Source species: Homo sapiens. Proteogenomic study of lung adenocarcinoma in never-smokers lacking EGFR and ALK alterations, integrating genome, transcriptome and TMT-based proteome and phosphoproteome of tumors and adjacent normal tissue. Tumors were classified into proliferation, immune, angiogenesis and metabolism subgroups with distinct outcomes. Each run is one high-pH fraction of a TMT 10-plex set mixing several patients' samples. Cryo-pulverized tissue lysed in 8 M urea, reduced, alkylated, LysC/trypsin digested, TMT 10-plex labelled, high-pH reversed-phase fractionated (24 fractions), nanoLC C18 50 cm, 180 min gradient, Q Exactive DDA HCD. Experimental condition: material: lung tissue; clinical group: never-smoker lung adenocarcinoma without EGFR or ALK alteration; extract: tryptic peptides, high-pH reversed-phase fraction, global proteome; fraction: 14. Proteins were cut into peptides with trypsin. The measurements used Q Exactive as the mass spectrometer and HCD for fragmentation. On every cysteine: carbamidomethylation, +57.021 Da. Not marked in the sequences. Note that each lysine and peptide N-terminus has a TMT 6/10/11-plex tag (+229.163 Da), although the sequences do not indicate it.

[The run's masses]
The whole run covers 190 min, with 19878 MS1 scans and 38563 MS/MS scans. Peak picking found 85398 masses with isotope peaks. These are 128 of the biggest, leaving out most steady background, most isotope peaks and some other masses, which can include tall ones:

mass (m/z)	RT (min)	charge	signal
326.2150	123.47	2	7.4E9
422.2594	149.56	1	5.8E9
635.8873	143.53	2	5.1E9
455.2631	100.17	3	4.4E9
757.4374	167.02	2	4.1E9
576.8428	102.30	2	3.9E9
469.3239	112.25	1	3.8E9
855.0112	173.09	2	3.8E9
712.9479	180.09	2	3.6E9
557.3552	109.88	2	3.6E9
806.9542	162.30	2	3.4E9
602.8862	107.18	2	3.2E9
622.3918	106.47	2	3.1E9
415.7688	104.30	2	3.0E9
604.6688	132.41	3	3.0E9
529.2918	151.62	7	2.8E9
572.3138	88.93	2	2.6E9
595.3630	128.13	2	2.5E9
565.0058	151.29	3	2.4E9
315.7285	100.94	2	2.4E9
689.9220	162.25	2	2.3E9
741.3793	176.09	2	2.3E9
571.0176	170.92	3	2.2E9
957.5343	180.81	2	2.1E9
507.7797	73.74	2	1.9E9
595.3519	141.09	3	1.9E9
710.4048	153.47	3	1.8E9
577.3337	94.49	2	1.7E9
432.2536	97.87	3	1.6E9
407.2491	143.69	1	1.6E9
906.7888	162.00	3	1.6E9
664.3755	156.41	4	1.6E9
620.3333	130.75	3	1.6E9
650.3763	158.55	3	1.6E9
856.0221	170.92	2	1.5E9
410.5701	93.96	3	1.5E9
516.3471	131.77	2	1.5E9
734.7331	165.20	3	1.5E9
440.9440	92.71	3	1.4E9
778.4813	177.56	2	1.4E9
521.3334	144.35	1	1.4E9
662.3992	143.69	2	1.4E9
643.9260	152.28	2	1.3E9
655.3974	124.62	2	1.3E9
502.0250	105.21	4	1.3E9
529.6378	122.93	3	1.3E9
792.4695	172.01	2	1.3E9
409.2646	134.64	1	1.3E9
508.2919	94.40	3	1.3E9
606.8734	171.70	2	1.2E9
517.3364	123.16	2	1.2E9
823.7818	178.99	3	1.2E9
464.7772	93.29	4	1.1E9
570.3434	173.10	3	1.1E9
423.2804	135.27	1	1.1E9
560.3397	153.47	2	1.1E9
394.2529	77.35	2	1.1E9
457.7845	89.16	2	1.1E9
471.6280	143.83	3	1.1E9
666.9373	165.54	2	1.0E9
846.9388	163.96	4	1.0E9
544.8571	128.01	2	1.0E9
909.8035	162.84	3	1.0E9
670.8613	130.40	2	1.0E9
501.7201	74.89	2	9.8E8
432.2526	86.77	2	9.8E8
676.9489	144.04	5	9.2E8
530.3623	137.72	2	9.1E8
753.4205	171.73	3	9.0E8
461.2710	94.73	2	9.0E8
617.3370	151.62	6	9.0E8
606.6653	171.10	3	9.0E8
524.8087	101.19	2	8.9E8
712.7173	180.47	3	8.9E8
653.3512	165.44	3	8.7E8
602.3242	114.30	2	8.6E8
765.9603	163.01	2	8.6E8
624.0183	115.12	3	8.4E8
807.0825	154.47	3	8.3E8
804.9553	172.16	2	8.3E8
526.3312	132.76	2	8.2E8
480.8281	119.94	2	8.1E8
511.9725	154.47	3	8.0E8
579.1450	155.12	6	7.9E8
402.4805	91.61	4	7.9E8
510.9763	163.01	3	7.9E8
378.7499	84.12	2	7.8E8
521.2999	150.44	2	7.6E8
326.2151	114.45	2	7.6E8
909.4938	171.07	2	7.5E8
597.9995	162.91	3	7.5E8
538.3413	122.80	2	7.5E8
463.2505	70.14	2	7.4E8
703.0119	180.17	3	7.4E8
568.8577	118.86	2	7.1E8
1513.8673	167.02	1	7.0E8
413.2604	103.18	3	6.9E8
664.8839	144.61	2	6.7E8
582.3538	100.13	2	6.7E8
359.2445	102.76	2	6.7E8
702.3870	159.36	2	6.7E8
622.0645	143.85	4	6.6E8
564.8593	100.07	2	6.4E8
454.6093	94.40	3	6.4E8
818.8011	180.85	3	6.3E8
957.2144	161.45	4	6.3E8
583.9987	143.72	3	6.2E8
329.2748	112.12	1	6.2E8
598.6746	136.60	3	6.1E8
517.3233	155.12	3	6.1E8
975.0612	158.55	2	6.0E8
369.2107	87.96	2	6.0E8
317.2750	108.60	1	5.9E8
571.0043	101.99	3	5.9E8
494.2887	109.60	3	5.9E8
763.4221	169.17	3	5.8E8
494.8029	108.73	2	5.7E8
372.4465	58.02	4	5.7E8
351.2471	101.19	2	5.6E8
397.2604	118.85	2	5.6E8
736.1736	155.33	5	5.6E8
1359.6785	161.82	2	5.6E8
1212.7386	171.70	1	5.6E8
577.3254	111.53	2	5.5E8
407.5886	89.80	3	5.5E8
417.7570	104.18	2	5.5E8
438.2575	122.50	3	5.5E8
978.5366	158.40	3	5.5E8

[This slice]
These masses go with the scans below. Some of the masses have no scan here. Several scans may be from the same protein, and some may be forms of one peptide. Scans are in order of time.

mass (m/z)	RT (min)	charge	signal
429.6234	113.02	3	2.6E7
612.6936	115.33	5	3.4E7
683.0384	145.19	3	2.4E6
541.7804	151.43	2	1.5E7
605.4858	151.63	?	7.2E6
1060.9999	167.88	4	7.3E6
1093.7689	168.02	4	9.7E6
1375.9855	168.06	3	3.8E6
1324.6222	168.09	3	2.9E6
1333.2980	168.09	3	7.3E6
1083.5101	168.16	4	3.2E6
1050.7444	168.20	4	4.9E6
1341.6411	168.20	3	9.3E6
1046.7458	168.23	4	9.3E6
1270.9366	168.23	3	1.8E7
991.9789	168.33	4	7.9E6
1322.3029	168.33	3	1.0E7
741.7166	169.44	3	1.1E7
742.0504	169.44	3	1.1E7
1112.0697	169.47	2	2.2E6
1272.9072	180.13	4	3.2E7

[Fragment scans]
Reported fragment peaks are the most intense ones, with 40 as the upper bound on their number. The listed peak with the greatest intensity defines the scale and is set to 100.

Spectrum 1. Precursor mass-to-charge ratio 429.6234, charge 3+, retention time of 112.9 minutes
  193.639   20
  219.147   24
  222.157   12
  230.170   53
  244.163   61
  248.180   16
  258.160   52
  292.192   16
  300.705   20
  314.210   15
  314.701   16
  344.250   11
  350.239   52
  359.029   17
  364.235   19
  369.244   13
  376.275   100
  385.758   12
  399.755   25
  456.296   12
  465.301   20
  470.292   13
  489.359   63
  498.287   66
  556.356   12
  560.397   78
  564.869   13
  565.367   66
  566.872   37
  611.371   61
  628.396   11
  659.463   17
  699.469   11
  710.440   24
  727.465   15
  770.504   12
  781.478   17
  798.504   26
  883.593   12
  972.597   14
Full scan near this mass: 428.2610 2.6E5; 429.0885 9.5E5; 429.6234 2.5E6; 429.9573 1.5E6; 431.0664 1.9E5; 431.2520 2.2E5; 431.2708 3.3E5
Annotated peaks: 376.275 -> y(1) +K | 489.359 -> y(2) +L | 560.397 -> y(3) +A | 659.463 -> y(4) +V | 193.639 -> b(1) 2+ +R | 258.160 -> b(2) 2+ +E | 628.396 -> b(3) +I | 314.701 -> b(3) 2+ | 727.465 -> b(4) +V | 364.235 -> b(4) 2+ | 798.504 -> b(5) +A | 399.755 -> b(5) 2+ | 456.296 -> b(6) 2+ +L | 498.287 -> b(2)-NH3 | 611.371 -> b(3)-NH3 | 710.440 -> b(4)-NH3 | 781.478 -> b(5)-NH3 | 699.469 -> a(4) | 770.504 -> a(5) | 230.170 -> cleaved tag
Possible sequences:
* REIVALK: 50%
* RELVAIK: 50%

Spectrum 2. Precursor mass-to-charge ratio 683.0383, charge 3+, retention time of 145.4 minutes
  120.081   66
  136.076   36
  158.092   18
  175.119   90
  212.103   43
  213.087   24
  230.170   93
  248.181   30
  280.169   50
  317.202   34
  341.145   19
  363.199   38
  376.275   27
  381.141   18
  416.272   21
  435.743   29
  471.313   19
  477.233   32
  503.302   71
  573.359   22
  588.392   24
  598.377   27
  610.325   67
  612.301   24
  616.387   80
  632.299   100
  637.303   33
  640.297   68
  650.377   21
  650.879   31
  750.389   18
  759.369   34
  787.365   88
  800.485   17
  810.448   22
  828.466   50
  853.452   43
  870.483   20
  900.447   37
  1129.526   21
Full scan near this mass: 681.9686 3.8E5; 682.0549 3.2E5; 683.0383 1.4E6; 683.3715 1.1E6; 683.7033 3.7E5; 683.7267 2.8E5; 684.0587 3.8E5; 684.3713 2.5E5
Annotated peaks: 175.119 -> y(1) +R | 280.169 -> y(4) 2+ +RVE | 870.483 -> y(7) +PVD | 435.743 -> y(7) 2+ | 610.325 -> y(10) 2+ +TTF | 317.202 -> b(1) +S | 416.272 -> b(2) +V | 503.302 -> b(3) +S | 616.387 -> b(4) +L | 828.466 -> b(6) +PD | 158.092 -> y(1)-NH3 | 853.452 -> y(7)-NH3 | 598.377 -> b(4)-H2O | 810.448 -> b(6)-H2O | 588.392 -> a(4) | 213.087 -> internal-PD | 120.081 -> F immonium | 230.170 -> cleaved tag
Possible sequences:
* SVSLPDTTFPVDRVER: 99%

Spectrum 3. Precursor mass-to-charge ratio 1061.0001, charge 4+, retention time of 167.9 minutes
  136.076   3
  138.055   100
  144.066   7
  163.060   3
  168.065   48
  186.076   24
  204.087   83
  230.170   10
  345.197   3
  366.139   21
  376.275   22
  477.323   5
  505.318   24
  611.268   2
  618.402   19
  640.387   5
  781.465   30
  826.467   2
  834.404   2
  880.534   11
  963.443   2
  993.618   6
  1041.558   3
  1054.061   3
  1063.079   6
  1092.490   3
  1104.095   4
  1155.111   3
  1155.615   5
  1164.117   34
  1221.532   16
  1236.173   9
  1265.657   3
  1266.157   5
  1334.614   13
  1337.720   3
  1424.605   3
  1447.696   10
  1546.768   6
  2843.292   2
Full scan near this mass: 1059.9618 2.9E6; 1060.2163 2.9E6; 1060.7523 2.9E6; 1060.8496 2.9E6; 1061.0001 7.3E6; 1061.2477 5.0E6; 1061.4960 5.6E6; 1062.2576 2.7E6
Annotated peaks: 376.275 -> y(1) +K | 477.323 -> y(2) +T | 640.387 -> y(3) +Y | 826.467 -> y(4) +W | 1041.558 -> y(6) +NT | 138.055 -> HexNAc fragment oxonium | 144.066 -> HexNAc fragment oxonium | 168.065 -> HexNAc-2H2O oxonium | 186.076 -> HexNAc-H2O oxonium | 204.087 -> HexNAc oxonium | 366.139 -> HexHexNAc oxonium | 1236.173 -> Y1 2+ | 1337.720 -> Y2 2+ | 136.076 -> Y immonium | 230.170 -> cleaved tag
Possible sequences:
* LNDTTLQVLNTWYTK plus an N-glycan near 1972 Da; its composition is open, taking the precursor as the M+1 isotope peak: 90%

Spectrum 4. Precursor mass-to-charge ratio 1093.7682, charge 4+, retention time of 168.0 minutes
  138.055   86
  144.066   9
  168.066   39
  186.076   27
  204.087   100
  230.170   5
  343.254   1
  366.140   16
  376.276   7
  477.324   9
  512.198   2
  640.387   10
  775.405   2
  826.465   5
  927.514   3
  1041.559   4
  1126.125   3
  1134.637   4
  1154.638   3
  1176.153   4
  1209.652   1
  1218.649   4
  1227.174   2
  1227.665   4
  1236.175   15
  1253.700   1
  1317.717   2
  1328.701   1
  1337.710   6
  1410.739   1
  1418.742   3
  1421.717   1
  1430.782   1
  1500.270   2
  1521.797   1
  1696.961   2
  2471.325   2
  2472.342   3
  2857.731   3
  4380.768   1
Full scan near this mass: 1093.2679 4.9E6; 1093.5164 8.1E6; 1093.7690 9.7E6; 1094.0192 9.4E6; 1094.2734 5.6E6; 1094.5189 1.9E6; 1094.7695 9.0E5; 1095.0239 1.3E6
Annotated peaks: 376.276 -> y(1) +K | 477.324 -> y(2) +T | 640.387 -> y(3) +Y | 826.465 -> y(4) +W | 927.514 -> y(5) +T | 1041.559 -> y(6) +N | 1154.638 -> y(7) +L | 1253.700 -> y(8) +V | 1696.961 -> y(12) | 343.254 -> b(1) +L | 138.055 -> HexNAc fragment oxonium | 144.066 -> HexNAc fragment oxonium | 168.066 -> HexNAc-2H2O oxonium | 186.076 -> HexNAc-H2O oxonium | 204.087 -> HexNAc oxonium | 366.140 -> HexHexNAc oxonium | 512.198 -> HexHexNAcFuc oxonium | 1134.637 -> Y0 2+ | 1236.175 -> Y1 2+ | 1337.710 -> Y2 2+ | 1410.739 -> Y2+Fuc 2+ | 1418.742 -> Y3 2+ | 2471.325 -> Y1 | 230.170 -> cleaved tag | 2472.342 -> Y1 iso1
Possible sequences:
* LNDTTLQVLNTWYTK plus an N-glycan near 2102 Da; its composition is open, taking the precursor as the M+2 isotope peak: 90%

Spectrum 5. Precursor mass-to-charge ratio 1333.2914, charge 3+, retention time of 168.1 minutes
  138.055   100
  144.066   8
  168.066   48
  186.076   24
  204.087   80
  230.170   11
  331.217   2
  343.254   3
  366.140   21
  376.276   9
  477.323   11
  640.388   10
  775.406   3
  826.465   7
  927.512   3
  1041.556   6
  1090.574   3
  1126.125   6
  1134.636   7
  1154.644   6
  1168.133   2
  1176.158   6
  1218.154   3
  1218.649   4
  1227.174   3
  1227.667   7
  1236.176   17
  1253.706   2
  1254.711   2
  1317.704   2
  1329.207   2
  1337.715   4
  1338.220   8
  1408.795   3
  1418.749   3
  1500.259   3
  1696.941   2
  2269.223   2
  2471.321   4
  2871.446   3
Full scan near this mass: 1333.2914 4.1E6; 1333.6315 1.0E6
Annotated peaks: 376.276 -> y(1) +K | 477.323 -> y(2) +T | 640.388 -> y(3) +Y | 826.465 -> y(4) +W | 927.512 -> y(5) +T | 1041.556 -> y(6) +N | 1154.644 -> y(7) +L | 1253.706 -> y(8) +V | 1696.941 -> y(12) | 343.254 -> b(1) +L | 138.055 -> HexNAc fragment oxonium | 144.066 -> HexNAc fragment oxonium | 168.066 -> HexNAc-2H2O oxonium | 186.076 -> HexNAc-H2O oxonium | 204.087 -> HexNAc oxonium | 366.140 -> HexHexNAc oxonium | 1134.636 -> Y0 2+ | 1236.176 -> Y1 2+ | 1337.715 -> Y2 2+ | 1418.749 -> Y3 2+ | 2471.321 -> Y1 | 230.170 -> cleaved tag | 1254.711 -> y(8) iso1 | 1338.220 -> Y2 2+ iso1
Possible sequences:
* LNDTTLQVLNTWYTK with an N-glycan of about 1728 Da, composition not settled, taking the precursor as the M+2 isotope peak: 90%

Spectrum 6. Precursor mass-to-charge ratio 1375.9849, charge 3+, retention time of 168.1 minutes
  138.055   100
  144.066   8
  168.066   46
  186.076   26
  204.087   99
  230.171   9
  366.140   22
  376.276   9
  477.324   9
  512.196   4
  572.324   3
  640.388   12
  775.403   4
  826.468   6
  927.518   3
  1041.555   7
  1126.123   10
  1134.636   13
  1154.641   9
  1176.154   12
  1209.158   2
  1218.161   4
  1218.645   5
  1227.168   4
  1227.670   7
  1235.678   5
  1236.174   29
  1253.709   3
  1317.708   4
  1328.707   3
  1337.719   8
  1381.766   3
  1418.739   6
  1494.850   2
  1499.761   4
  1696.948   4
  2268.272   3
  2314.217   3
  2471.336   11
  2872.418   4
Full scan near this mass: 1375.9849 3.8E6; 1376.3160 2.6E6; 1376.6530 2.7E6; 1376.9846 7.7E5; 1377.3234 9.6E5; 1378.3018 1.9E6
Annotated peaks: 376.276 -> y(1) +K | 477.324 -> y(2) +T | 640.388 -> y(3) +Y | 826.468 -> y(4) +W | 927.518 -> y(5) +T | 1041.555 -> y(6) +N | 1154.641 -> y(7) +L | 1253.709 -> y(8) +V | 1381.766 -> y(9) +Q | 1494.850 -> y(10) +L | 1696.948 -> y(12) +TT | 572.324 -> b(3) +LND | 138.055 -> HexNAc fragment oxonium | 144.066 -> HexNAc fragment oxonium | 168.066 -> HexNAc-2H2O oxonium | 186.076 -> HexNAc-H2O oxonium | 204.087 -> HexNAc oxonium | 366.140 -> HexHexNAc oxonium | 512.196 -> HexHexNAcFuc oxonium | 1134.636 -> Y0 2+ | 1236.174 -> Y1 2+ | 1337.719 -> Y2 2+ | 1418.739 -> Y3 2+ | 1499.761 -> Y4 2+ | 2268.272 -> Y0 | 2471.336 -> Y1 | 230.171 -> cleaved tag
Possible sequences:
* LNDTTLQVLNTWYTK carrying about 1858 Da of N-glycan of unsettled composition: 90%

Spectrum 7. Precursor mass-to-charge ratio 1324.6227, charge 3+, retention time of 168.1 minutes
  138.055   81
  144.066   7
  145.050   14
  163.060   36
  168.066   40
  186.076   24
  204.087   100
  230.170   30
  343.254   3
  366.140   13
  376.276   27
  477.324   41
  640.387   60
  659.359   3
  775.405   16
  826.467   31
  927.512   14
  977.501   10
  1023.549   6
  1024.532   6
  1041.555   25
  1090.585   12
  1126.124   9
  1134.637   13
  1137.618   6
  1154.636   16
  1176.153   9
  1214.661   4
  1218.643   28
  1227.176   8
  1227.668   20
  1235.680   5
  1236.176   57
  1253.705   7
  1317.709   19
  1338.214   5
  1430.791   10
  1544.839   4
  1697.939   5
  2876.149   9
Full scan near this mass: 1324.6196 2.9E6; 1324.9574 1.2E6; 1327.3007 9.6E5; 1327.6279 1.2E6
Annotated peaks: 376.276 -> y(1) +K | 477.324 -> y(2) +T | 640.387 -> y(3) +Y | 826.467 -> y(4) +W | 927.512 -> y(5) +T | 1041.555 -> y(6) +N | 1154.636 -> y(7) +L | 1253.705 -> y(8) +V | 343.254 -> b(1) +L | 1023.549 -> y(6)-H2O | 1024.532 -> y(6)-NH3 | 1137.618 -> y(7)-NH3 | 138.055 -> HexNAc fragment oxonium | 144.066 -> HexNAc fragment oxonium | 168.066 -> HexNAc-2H2O oxonium | 186.076 -> HexNAc-H2O oxonium | 204.087 -> HexNAc oxonium | 366.140 -> HexHexNAc oxonium | 1134.637 -> Y0 2+ | 1236.176 -> Y1 2+ | 230.170 -> cleaved tag
Possible sequences:
* LN(HexNAc2Hex8)DTTLQVLNTWYTK with an M+1 precursor: 90%

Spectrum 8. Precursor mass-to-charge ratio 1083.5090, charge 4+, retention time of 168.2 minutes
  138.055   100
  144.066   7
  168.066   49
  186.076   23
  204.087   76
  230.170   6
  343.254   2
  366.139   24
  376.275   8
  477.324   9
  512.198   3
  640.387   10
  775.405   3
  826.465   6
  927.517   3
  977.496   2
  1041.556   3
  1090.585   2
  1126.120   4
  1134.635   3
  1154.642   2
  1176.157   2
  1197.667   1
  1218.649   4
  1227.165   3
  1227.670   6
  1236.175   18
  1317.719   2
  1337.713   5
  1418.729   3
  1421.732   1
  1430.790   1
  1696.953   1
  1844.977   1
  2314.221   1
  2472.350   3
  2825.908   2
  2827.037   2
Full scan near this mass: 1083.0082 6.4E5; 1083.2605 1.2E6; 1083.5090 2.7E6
Annotated peaks: 376.275 -> y(1) +K | 477.324 -> y(2) +T | 640.387 -> y(3) +Y | 826.465 -> y(4) +W | 927.517 -> y(5) +T | 1041.556 -> y(6) +N | 1154.642 -> y(7) +L | 1696.953 -> y(12) | 343.254 -> b(1) +L | 138.055 -> HexNAc fragment oxonium | 144.066 -> HexNAc fragment oxonium | 168.066 -> HexNAc-2H2O oxonium | 186.076 -> HexNAc-H2O oxonium | 204.087 -> HexNAc oxonium | 366.139 -> HexHexNAc oxonium | 512.198 -> HexHexNAcFuc oxonium | 1134.635 -> Y0 2+ | 1236.175 -> Y1 2+ | 1337.713 -> Y2 2+ | 1418.729 -> Y3 2+ | 230.170 -> cleaved tag
Possible sequences:
* LNDTTLQVLNTWYTK with an N-glycan of about 2061 Da, composition not settled, taking the precursor as the M+2 isotope peak: 90%

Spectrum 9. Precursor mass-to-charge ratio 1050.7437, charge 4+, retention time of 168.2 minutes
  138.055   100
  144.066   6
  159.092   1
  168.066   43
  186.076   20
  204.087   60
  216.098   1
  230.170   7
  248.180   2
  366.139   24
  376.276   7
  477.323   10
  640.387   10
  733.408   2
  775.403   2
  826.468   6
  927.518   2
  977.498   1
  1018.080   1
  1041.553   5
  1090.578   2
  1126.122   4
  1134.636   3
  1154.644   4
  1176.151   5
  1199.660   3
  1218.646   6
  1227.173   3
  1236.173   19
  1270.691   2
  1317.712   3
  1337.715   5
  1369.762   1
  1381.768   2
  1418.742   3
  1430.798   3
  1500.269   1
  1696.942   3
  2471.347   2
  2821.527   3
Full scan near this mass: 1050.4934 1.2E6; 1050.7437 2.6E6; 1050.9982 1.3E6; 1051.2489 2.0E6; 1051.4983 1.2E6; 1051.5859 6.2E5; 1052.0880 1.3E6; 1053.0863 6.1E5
Annotated peaks: 376.276 -> y(1) +K | 477.323 -> y(2) +T | 640.387 -> y(3) +Y | 826.468 -> y(4) +W | 927.518 -> y(5) +T | 1041.553 -> y(6) +N | 1154.644 -> y(7) +L | 1381.768 -> y(9) +QV | 1696.942 -> y(12) +TTL | 138.055 -> HexNAc fragment oxonium | 144.066 -> HexNAc fragment oxonium | 168.066 -> HexNAc-2H2O oxonium | 186.076 -> HexNAc-H2O oxonium | 204.087 -> HexNAc oxonium | 366.139 -> HexHexNAc oxonium | 1134.636 -> Y0 2+ | 1236.173 -> Y1 2+ | 1337.715 -> Y2 2+ | 1418.742 -> Y3 2+ | 2471.347 -> Y1 | 216.098 -> internal-NT | 159.092 -> W immonium | 230.170 -> cleaved tag
Possible sequences:
* LNDTTLQVLNTWYTK, glycosylated (about 1931 Da of glycan, composition uncertain), taking the precursor as the M+1 isotope peak: 90%

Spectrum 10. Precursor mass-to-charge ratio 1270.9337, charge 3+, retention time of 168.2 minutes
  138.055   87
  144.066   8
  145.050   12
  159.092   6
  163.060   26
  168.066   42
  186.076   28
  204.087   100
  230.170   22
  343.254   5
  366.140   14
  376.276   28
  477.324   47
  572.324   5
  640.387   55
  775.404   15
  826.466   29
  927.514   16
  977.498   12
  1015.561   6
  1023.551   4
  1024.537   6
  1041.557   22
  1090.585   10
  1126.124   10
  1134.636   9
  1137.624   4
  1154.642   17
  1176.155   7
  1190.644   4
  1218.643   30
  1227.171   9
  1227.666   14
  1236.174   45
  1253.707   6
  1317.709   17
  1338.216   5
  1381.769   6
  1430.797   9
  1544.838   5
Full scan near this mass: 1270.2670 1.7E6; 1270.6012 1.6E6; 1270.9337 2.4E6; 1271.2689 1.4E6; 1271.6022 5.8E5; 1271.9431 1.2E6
Annotated peaks: 376.276 -> y(1) +K | 477.324 -> y(2) +T | 640.387 -> y(3) +Y | 826.466 -> y(4) +W | 927.514 -> y(5) +T | 1041.557 -> y(6) +N | 1154.642 -> y(7) +L | 1253.707 -> y(8) +V | 1381.769 -> y(9) +Q | 343.254 -> b(1) +L | 572.324 -> b(3) +ND | 1015.561 -> b(7) | 1023.551 -> y(6)-H2O | 1024.537 -> y(6)-NH3 | 1137.624 -> y(7)-NH3 | 138.055 -> HexNAc fragment oxonium | 144.066 -> HexNAc fragment oxonium | 168.066 -> HexNAc-2H2O oxonium | 186.076 -> HexNAc-H2O oxonium | 204.087 -> HexNAc oxonium | 366.140 -> HexHexNAc oxonium | 1134.636 -> Y0 2+ | 1236.174 -> Y1 2+ | 159.092 -> W immonium | 230.170 -> cleaved tag
Possible sequences:
* LN(HexNAc2Hex7)DTTLQVLNTWYTK with an M+2 precursor: 90%

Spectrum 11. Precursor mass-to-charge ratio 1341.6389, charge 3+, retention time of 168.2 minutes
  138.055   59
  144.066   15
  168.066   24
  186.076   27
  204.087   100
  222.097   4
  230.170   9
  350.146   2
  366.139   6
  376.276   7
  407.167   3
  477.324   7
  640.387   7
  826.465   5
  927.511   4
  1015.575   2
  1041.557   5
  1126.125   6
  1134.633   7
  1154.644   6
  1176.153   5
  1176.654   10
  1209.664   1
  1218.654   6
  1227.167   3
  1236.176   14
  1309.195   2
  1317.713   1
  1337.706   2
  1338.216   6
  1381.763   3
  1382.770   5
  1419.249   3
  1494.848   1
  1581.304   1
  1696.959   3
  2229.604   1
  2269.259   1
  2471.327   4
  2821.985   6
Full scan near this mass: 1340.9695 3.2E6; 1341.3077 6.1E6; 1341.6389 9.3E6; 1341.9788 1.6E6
Annotated peaks: 376.276 -> y(1) +K | 477.324 -> y(2) +T | 640.387 -> y(3) +Y | 826.465 -> y(4) +W | 927.511 -> y(5) +T | 1041.557 -> y(6) +N | 1154.644 -> y(7) +L | 1381.763 -> y(9) +QV | 1494.848 -> y(10) +L | 1696.959 -> y(12) +TT | 1015.575 -> b(7) | 138.055 -> HexNAc fragment oxonium | 144.066 -> HexNAc fragment oxonium | 168.066 -> HexNAc-2H2O oxonium | 186.076 -> HexNAc-H2O oxonium | 204.087 -> HexNAc oxonium | 366.139 -> HexHexNAc oxonium | 1134.633 -> Y0 2+ | 1236.176 -> Y1 2+ | 1309.195 -> Y1+Fuc 2+ | 1337.706 -> Y2 2+ | 2471.327 -> Y1 | 230.170 -> cleaved tag | 1382.770 -> y(9) iso1
Possible sequences:
* LNDTTLQVLNTWYTK, glycosylated (about 1753 Da of glycan, composition uncertain), taking the precursor as the M+2 isotope peak: 90%

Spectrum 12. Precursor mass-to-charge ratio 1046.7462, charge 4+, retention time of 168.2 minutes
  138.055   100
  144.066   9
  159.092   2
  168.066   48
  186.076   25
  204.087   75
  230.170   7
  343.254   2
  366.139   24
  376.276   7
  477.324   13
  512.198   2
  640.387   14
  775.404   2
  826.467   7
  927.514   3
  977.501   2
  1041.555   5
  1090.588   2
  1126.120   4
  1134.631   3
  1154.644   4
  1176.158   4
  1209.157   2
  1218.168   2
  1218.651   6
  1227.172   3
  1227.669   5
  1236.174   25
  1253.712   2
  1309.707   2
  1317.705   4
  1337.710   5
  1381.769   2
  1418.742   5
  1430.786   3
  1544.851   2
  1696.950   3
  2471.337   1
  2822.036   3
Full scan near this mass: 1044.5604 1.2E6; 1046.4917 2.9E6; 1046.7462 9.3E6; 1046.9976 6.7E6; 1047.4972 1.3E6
Annotated peaks: 376.276 -> y(1) +K | 477.324 -> y(2) +T | 640.387 -> y(3) +Y | 826.467 -> y(4) +W | 927.514 -> y(5) +T | 1041.555 -> y(6) +N | 1154.644 -> y(7) +L | 1253.712 -> y(8) +V | 1381.769 -> y(9) +Q | 1696.950 -> y(12) +TTL | 343.254 -> b(1) +L | 138.055 -> HexNAc fragment oxonium | 144.066 -> HexNAc fragment oxonium | 168.066 -> HexNAc-2H2O oxonium | 186.076 -> HexNAc-H2O oxonium | 204.087 -> HexNAc oxonium | 366.139 -> HexHexNAc oxonium | 512.198 -> HexHexNAcFuc oxonium | 1134.631 -> Y0 2+ | 1236.174 -> Y1 2+ | 1337.710 -> Y2 2+ | 1418.742 -> Y3 2+ | 2471.337 -> Y1 | 159.092 -> W immonium | 230.170 -> cleaved tag
Possible sequences:
* LNDTTLQVLNTWYTK carrying about 1915 Da of N-glycan of unsettled composition, taking the precursor as the M+1 isotope peak: 90%

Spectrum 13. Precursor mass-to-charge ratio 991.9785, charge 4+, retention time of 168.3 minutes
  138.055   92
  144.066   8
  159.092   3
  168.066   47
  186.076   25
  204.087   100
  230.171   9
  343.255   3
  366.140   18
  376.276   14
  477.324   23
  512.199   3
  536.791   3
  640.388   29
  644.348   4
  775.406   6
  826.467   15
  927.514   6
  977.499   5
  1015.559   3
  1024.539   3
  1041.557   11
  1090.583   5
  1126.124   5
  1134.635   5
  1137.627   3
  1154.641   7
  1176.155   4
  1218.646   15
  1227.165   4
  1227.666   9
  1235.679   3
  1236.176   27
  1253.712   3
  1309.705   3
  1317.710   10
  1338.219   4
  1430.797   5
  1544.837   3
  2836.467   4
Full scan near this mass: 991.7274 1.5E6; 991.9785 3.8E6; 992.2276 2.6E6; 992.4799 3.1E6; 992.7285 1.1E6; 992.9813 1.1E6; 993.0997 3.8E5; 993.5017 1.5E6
Annotated peaks: 376.276 -> y(1) +K | 477.324 -> y(2) +T | 640.388 -> y(3) +Y | 826.467 -> y(4) +W | 927.514 -> y(5) +T | 1041.557 -> y(6) +N | 1154.641 -> y(7) +L | 1253.712 -> y(8) +V | 343.255 -> b(1) +L | 1015.559 -> b(7) | 1024.539 -> y(6)-NH3 | 138.055 -> HexNAc fragment oxonium | 144.066 -> HexNAc fragment oxonium | 168.066 -> HexNAc-2H2O oxonium | 186.076 -> HexNAc-H2O oxonium | 204.087 -> HexNAc oxonium | 366.140 -> HexHexNAc oxonium | 512.199 -> HexHexNAcFuc oxonium | 1134.635 -> Y0 2+ | 1236.176 -> Y1 2+ | 2836.467 -> Y3 | 159.092 -> W immonium | 230.171 -> cleaved tag
Possible sequences:
* LNDTTLQVLNTWYTK with an N-glycan of about 1696 Da, composition not settled, taking the precursor as the M+1 isotope peak: 90%

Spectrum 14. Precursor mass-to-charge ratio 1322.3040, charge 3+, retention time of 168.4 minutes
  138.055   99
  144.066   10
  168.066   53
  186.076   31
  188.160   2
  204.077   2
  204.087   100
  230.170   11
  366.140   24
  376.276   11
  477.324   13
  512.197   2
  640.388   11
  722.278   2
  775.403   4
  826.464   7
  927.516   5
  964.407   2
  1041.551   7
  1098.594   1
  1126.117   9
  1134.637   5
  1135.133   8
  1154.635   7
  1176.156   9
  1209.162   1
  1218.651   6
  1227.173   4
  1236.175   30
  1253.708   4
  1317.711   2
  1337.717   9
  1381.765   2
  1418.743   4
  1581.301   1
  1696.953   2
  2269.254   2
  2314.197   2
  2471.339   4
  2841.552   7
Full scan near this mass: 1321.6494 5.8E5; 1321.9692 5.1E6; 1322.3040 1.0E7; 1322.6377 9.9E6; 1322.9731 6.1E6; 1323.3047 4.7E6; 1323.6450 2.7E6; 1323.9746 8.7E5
Annotated peaks: 376.276 -> y(1) +K | 477.324 -> y(2) +T | 640.388 -> y(3) +Y | 826.464 -> y(4) +W | 927.516 -> y(5) +T | 1041.551 -> y(6) +N | 1154.635 -> y(7) +L | 1253.708 -> y(8) +V | 1381.765 -> y(9) +Q | 1696.953 -> y(12) +TTL | 138.055 -> HexNAc fragment oxonium | 144.066 -> HexNAc fragment oxonium | 168.066 -> HexNAc-2H2O oxonium | 186.076 -> HexNAc-H2O oxonium | 204.087 -> HexNAc oxonium | 366.140 -> HexHexNAc oxonium | 512.197 -> HexHexNAcFuc oxonium | 1134.637 -> Y0 2+ | 1236.175 -> Y1 2+ | 1337.717 -> Y2 2+ | 1418.743 -> Y3 2+ | 2471.339 -> Y1 | 230.170 -> cleaved tag | 1135.133 -> Y0 2+ iso1
Possible sequences:
* LNDTTLQVLNTWYTK carrying about 1696 Da of N-glycan of unsettled composition, taking the precursor as the M+1 isotope peak: 90%

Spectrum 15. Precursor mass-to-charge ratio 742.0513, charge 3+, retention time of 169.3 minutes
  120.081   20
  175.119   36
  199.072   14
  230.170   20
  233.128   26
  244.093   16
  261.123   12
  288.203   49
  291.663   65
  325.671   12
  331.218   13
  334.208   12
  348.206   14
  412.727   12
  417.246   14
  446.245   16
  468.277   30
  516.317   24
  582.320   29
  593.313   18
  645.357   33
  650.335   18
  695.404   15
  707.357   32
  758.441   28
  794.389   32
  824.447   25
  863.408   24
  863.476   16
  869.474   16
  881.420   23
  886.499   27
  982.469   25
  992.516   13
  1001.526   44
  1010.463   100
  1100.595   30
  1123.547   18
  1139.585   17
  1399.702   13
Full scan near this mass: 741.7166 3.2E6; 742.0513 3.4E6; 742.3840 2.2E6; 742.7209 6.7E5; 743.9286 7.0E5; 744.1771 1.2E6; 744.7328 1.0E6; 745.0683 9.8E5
Annotated peaks: 175.119 -> y(1) +R | 288.203 -> y(2) +I | 417.246 -> y(3) +E | 516.317 -> y(4) +V | 645.357 -> y(5) +E | 758.441 -> y(6) +L | 886.499 -> y(7) +Q | 1001.526 -> y(8) +D | 1100.595 -> y(9) +V | 446.245 -> b(2) +ES | 593.313 -> b(3) +F | 650.335 -> b(4) +G | 707.357 -> b(5) +G | 794.389 -> b(6) +S | 881.420 -> b(7) +S | 1010.463 -> b(8) +E | 1123.547 -> b(9) +I | 869.474 -> y(7)-NH3 | 863.408 -> b(7)-H2O | 331.218 -> a(1) | 982.469 -> a(8) | 244.093 -> internal-DQ | 120.081 -> F immonium | 230.170 -> cleaved tag
Possible sequences:
* ESFGGSSEIVDQLEVEIR with an M+1 precursor: 99%

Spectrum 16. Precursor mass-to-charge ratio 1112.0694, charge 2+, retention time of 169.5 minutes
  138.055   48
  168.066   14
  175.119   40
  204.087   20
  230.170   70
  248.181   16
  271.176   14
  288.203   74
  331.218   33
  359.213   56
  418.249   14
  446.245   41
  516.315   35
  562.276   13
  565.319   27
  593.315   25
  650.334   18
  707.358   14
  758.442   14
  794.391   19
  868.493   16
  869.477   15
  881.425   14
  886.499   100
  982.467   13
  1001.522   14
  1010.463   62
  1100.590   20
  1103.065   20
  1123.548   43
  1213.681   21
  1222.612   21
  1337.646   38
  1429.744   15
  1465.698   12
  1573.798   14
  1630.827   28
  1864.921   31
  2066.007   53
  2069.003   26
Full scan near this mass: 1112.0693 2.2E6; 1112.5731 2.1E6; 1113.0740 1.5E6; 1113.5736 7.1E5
Annotated peaks: 175.119 -> y(1) +R | 288.203 -> y(2) +I | 516.315 -> y(4) +VE | 758.442 -> y(6) +LE | 886.499 -> y(7) +Q | 1001.522 -> y(8) +D | 1100.590 -> y(9) +V | 1213.681 -> y(10) +I | 1429.744 -> y(12) +SE | 1573.798 -> y(14) +GS | 1630.827 -> y(15) +G | 1864.921 -> y(17) +SF | 359.213 -> b(1) +E | 446.245 -> b(2) +S | 593.315 -> b(3) +F | 650.334 -> b(4) +G | 707.358 -> b(5) +G | 794.391 -> b(6) +S | 881.425 -> b(7) +S | 1010.463 -> b(8) +E | 1123.548 -> b(9) +I | 1222.612 -> b(10) +V | 1337.646 -> b(11) +D | 1465.698 -> b(12) +Q | 271.176 -> y(2)-NH3 | 868.493 -> y(7)-H2O | 869.477 -> y(7)-NH3 | 331.218 -> a(1) | 418.249 -> a(2) | 565.319 -> a(3) | 982.467 -> a(8) | 1103.065 -> prec-H2O 2+ | 230.170 -> cleaved tag
Possible sequences:
* ESFGGSSEIVDQLEVEIR: 99%

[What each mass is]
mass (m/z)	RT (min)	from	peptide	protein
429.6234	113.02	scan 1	REIVALK (I or L uncertain)	OLFM4 (or a close relative)
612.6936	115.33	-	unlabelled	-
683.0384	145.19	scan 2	SVSLPDTTFPVDRVER	OLFM4
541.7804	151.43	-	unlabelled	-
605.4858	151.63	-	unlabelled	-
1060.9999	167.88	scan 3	LNDTTLQVLNTWYTK, glycosylated (about 1972 Da of glycan, composition uncertain), taking the precursor as the M+1 isotope peak	OLFM4
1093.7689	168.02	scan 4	LNDTTLQVLNTWYTK carrying about 2102 Da of N-glycan of unsettled composition, taking the precursor as the M+2 isotope peak	OLFM4
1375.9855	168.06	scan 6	LNDTTLQVLNTWYTK, glycosylated (about 1858 Da of glycan, composition uncertain)	OLFM4
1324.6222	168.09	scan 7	LN(HexNAc2Hex8)DTTLQVLNTWYTK with an M+1 precursor	OLFM4
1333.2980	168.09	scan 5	LNDTTLQVLNTWYTK, glycosylated (about 1728 Da of glycan, composition uncertain), taking the precursor as the M+2 isotope peak	OLFM4
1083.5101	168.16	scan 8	LNDTTLQVLNTWYTK plus an N-glycan near 2061 Da; its composition is open, taking the precursor as the M+2 isotope peak	OLFM4
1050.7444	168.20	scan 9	LNDTTLQVLNTWYTK, glycosylated (about 1931 Da of glycan, composition uncertain), taking the precursor as the M+1 isotope peak	OLFM4
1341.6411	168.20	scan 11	LNDTTLQVLNTWYTK, glycosylated (about 1753 Da of glycan, composition uncertain), taking the precursor as the M+2 isotope peak	OLFM4
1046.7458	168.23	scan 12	LNDTTLQVLNTWYTK with an N-glycan of about 1915 Da, composition not settled, taking the precursor as the M+1 isotope peak	OLFM4
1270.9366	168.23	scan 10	LN(HexNAc2Hex7)DTTLQVLNTWYTK with an M+2 precursor	OLFM4
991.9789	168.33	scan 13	LNDTTLQVLNTWYTK plus an N-glycan near 1696 Da; its composition is open, taking the precursor as the M+1 isotope peak	OLFM4
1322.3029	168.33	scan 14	LNDTTLQVLNTWYTK carrying about 1696 Da of N-glycan of unsettled composition, taking the precursor as the M+1 isotope peak	OLFM4
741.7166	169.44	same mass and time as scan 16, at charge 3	ESFGGSSEIVDQLEVEIR	OLFM4
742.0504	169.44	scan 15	ESFGGSSEIVDQLEVEIR with an M+1 precursor	OLFM4
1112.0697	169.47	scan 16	ESFGGSSEIVDQLEVEIR	OLFM4
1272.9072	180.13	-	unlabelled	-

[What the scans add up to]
- Scans 1, 2, 3, 4, 5, 6, 7, 8, 9, 10, 11, 12, 13, 14, 15 and 16: 4 peptides of Olfactomedin-4 (OLFM4, Q6UX06). These scans cover residues 86-101, 175-192, 214-220 and 410-424 of its 510 residues. 1 of the peptides could also come from a close relative.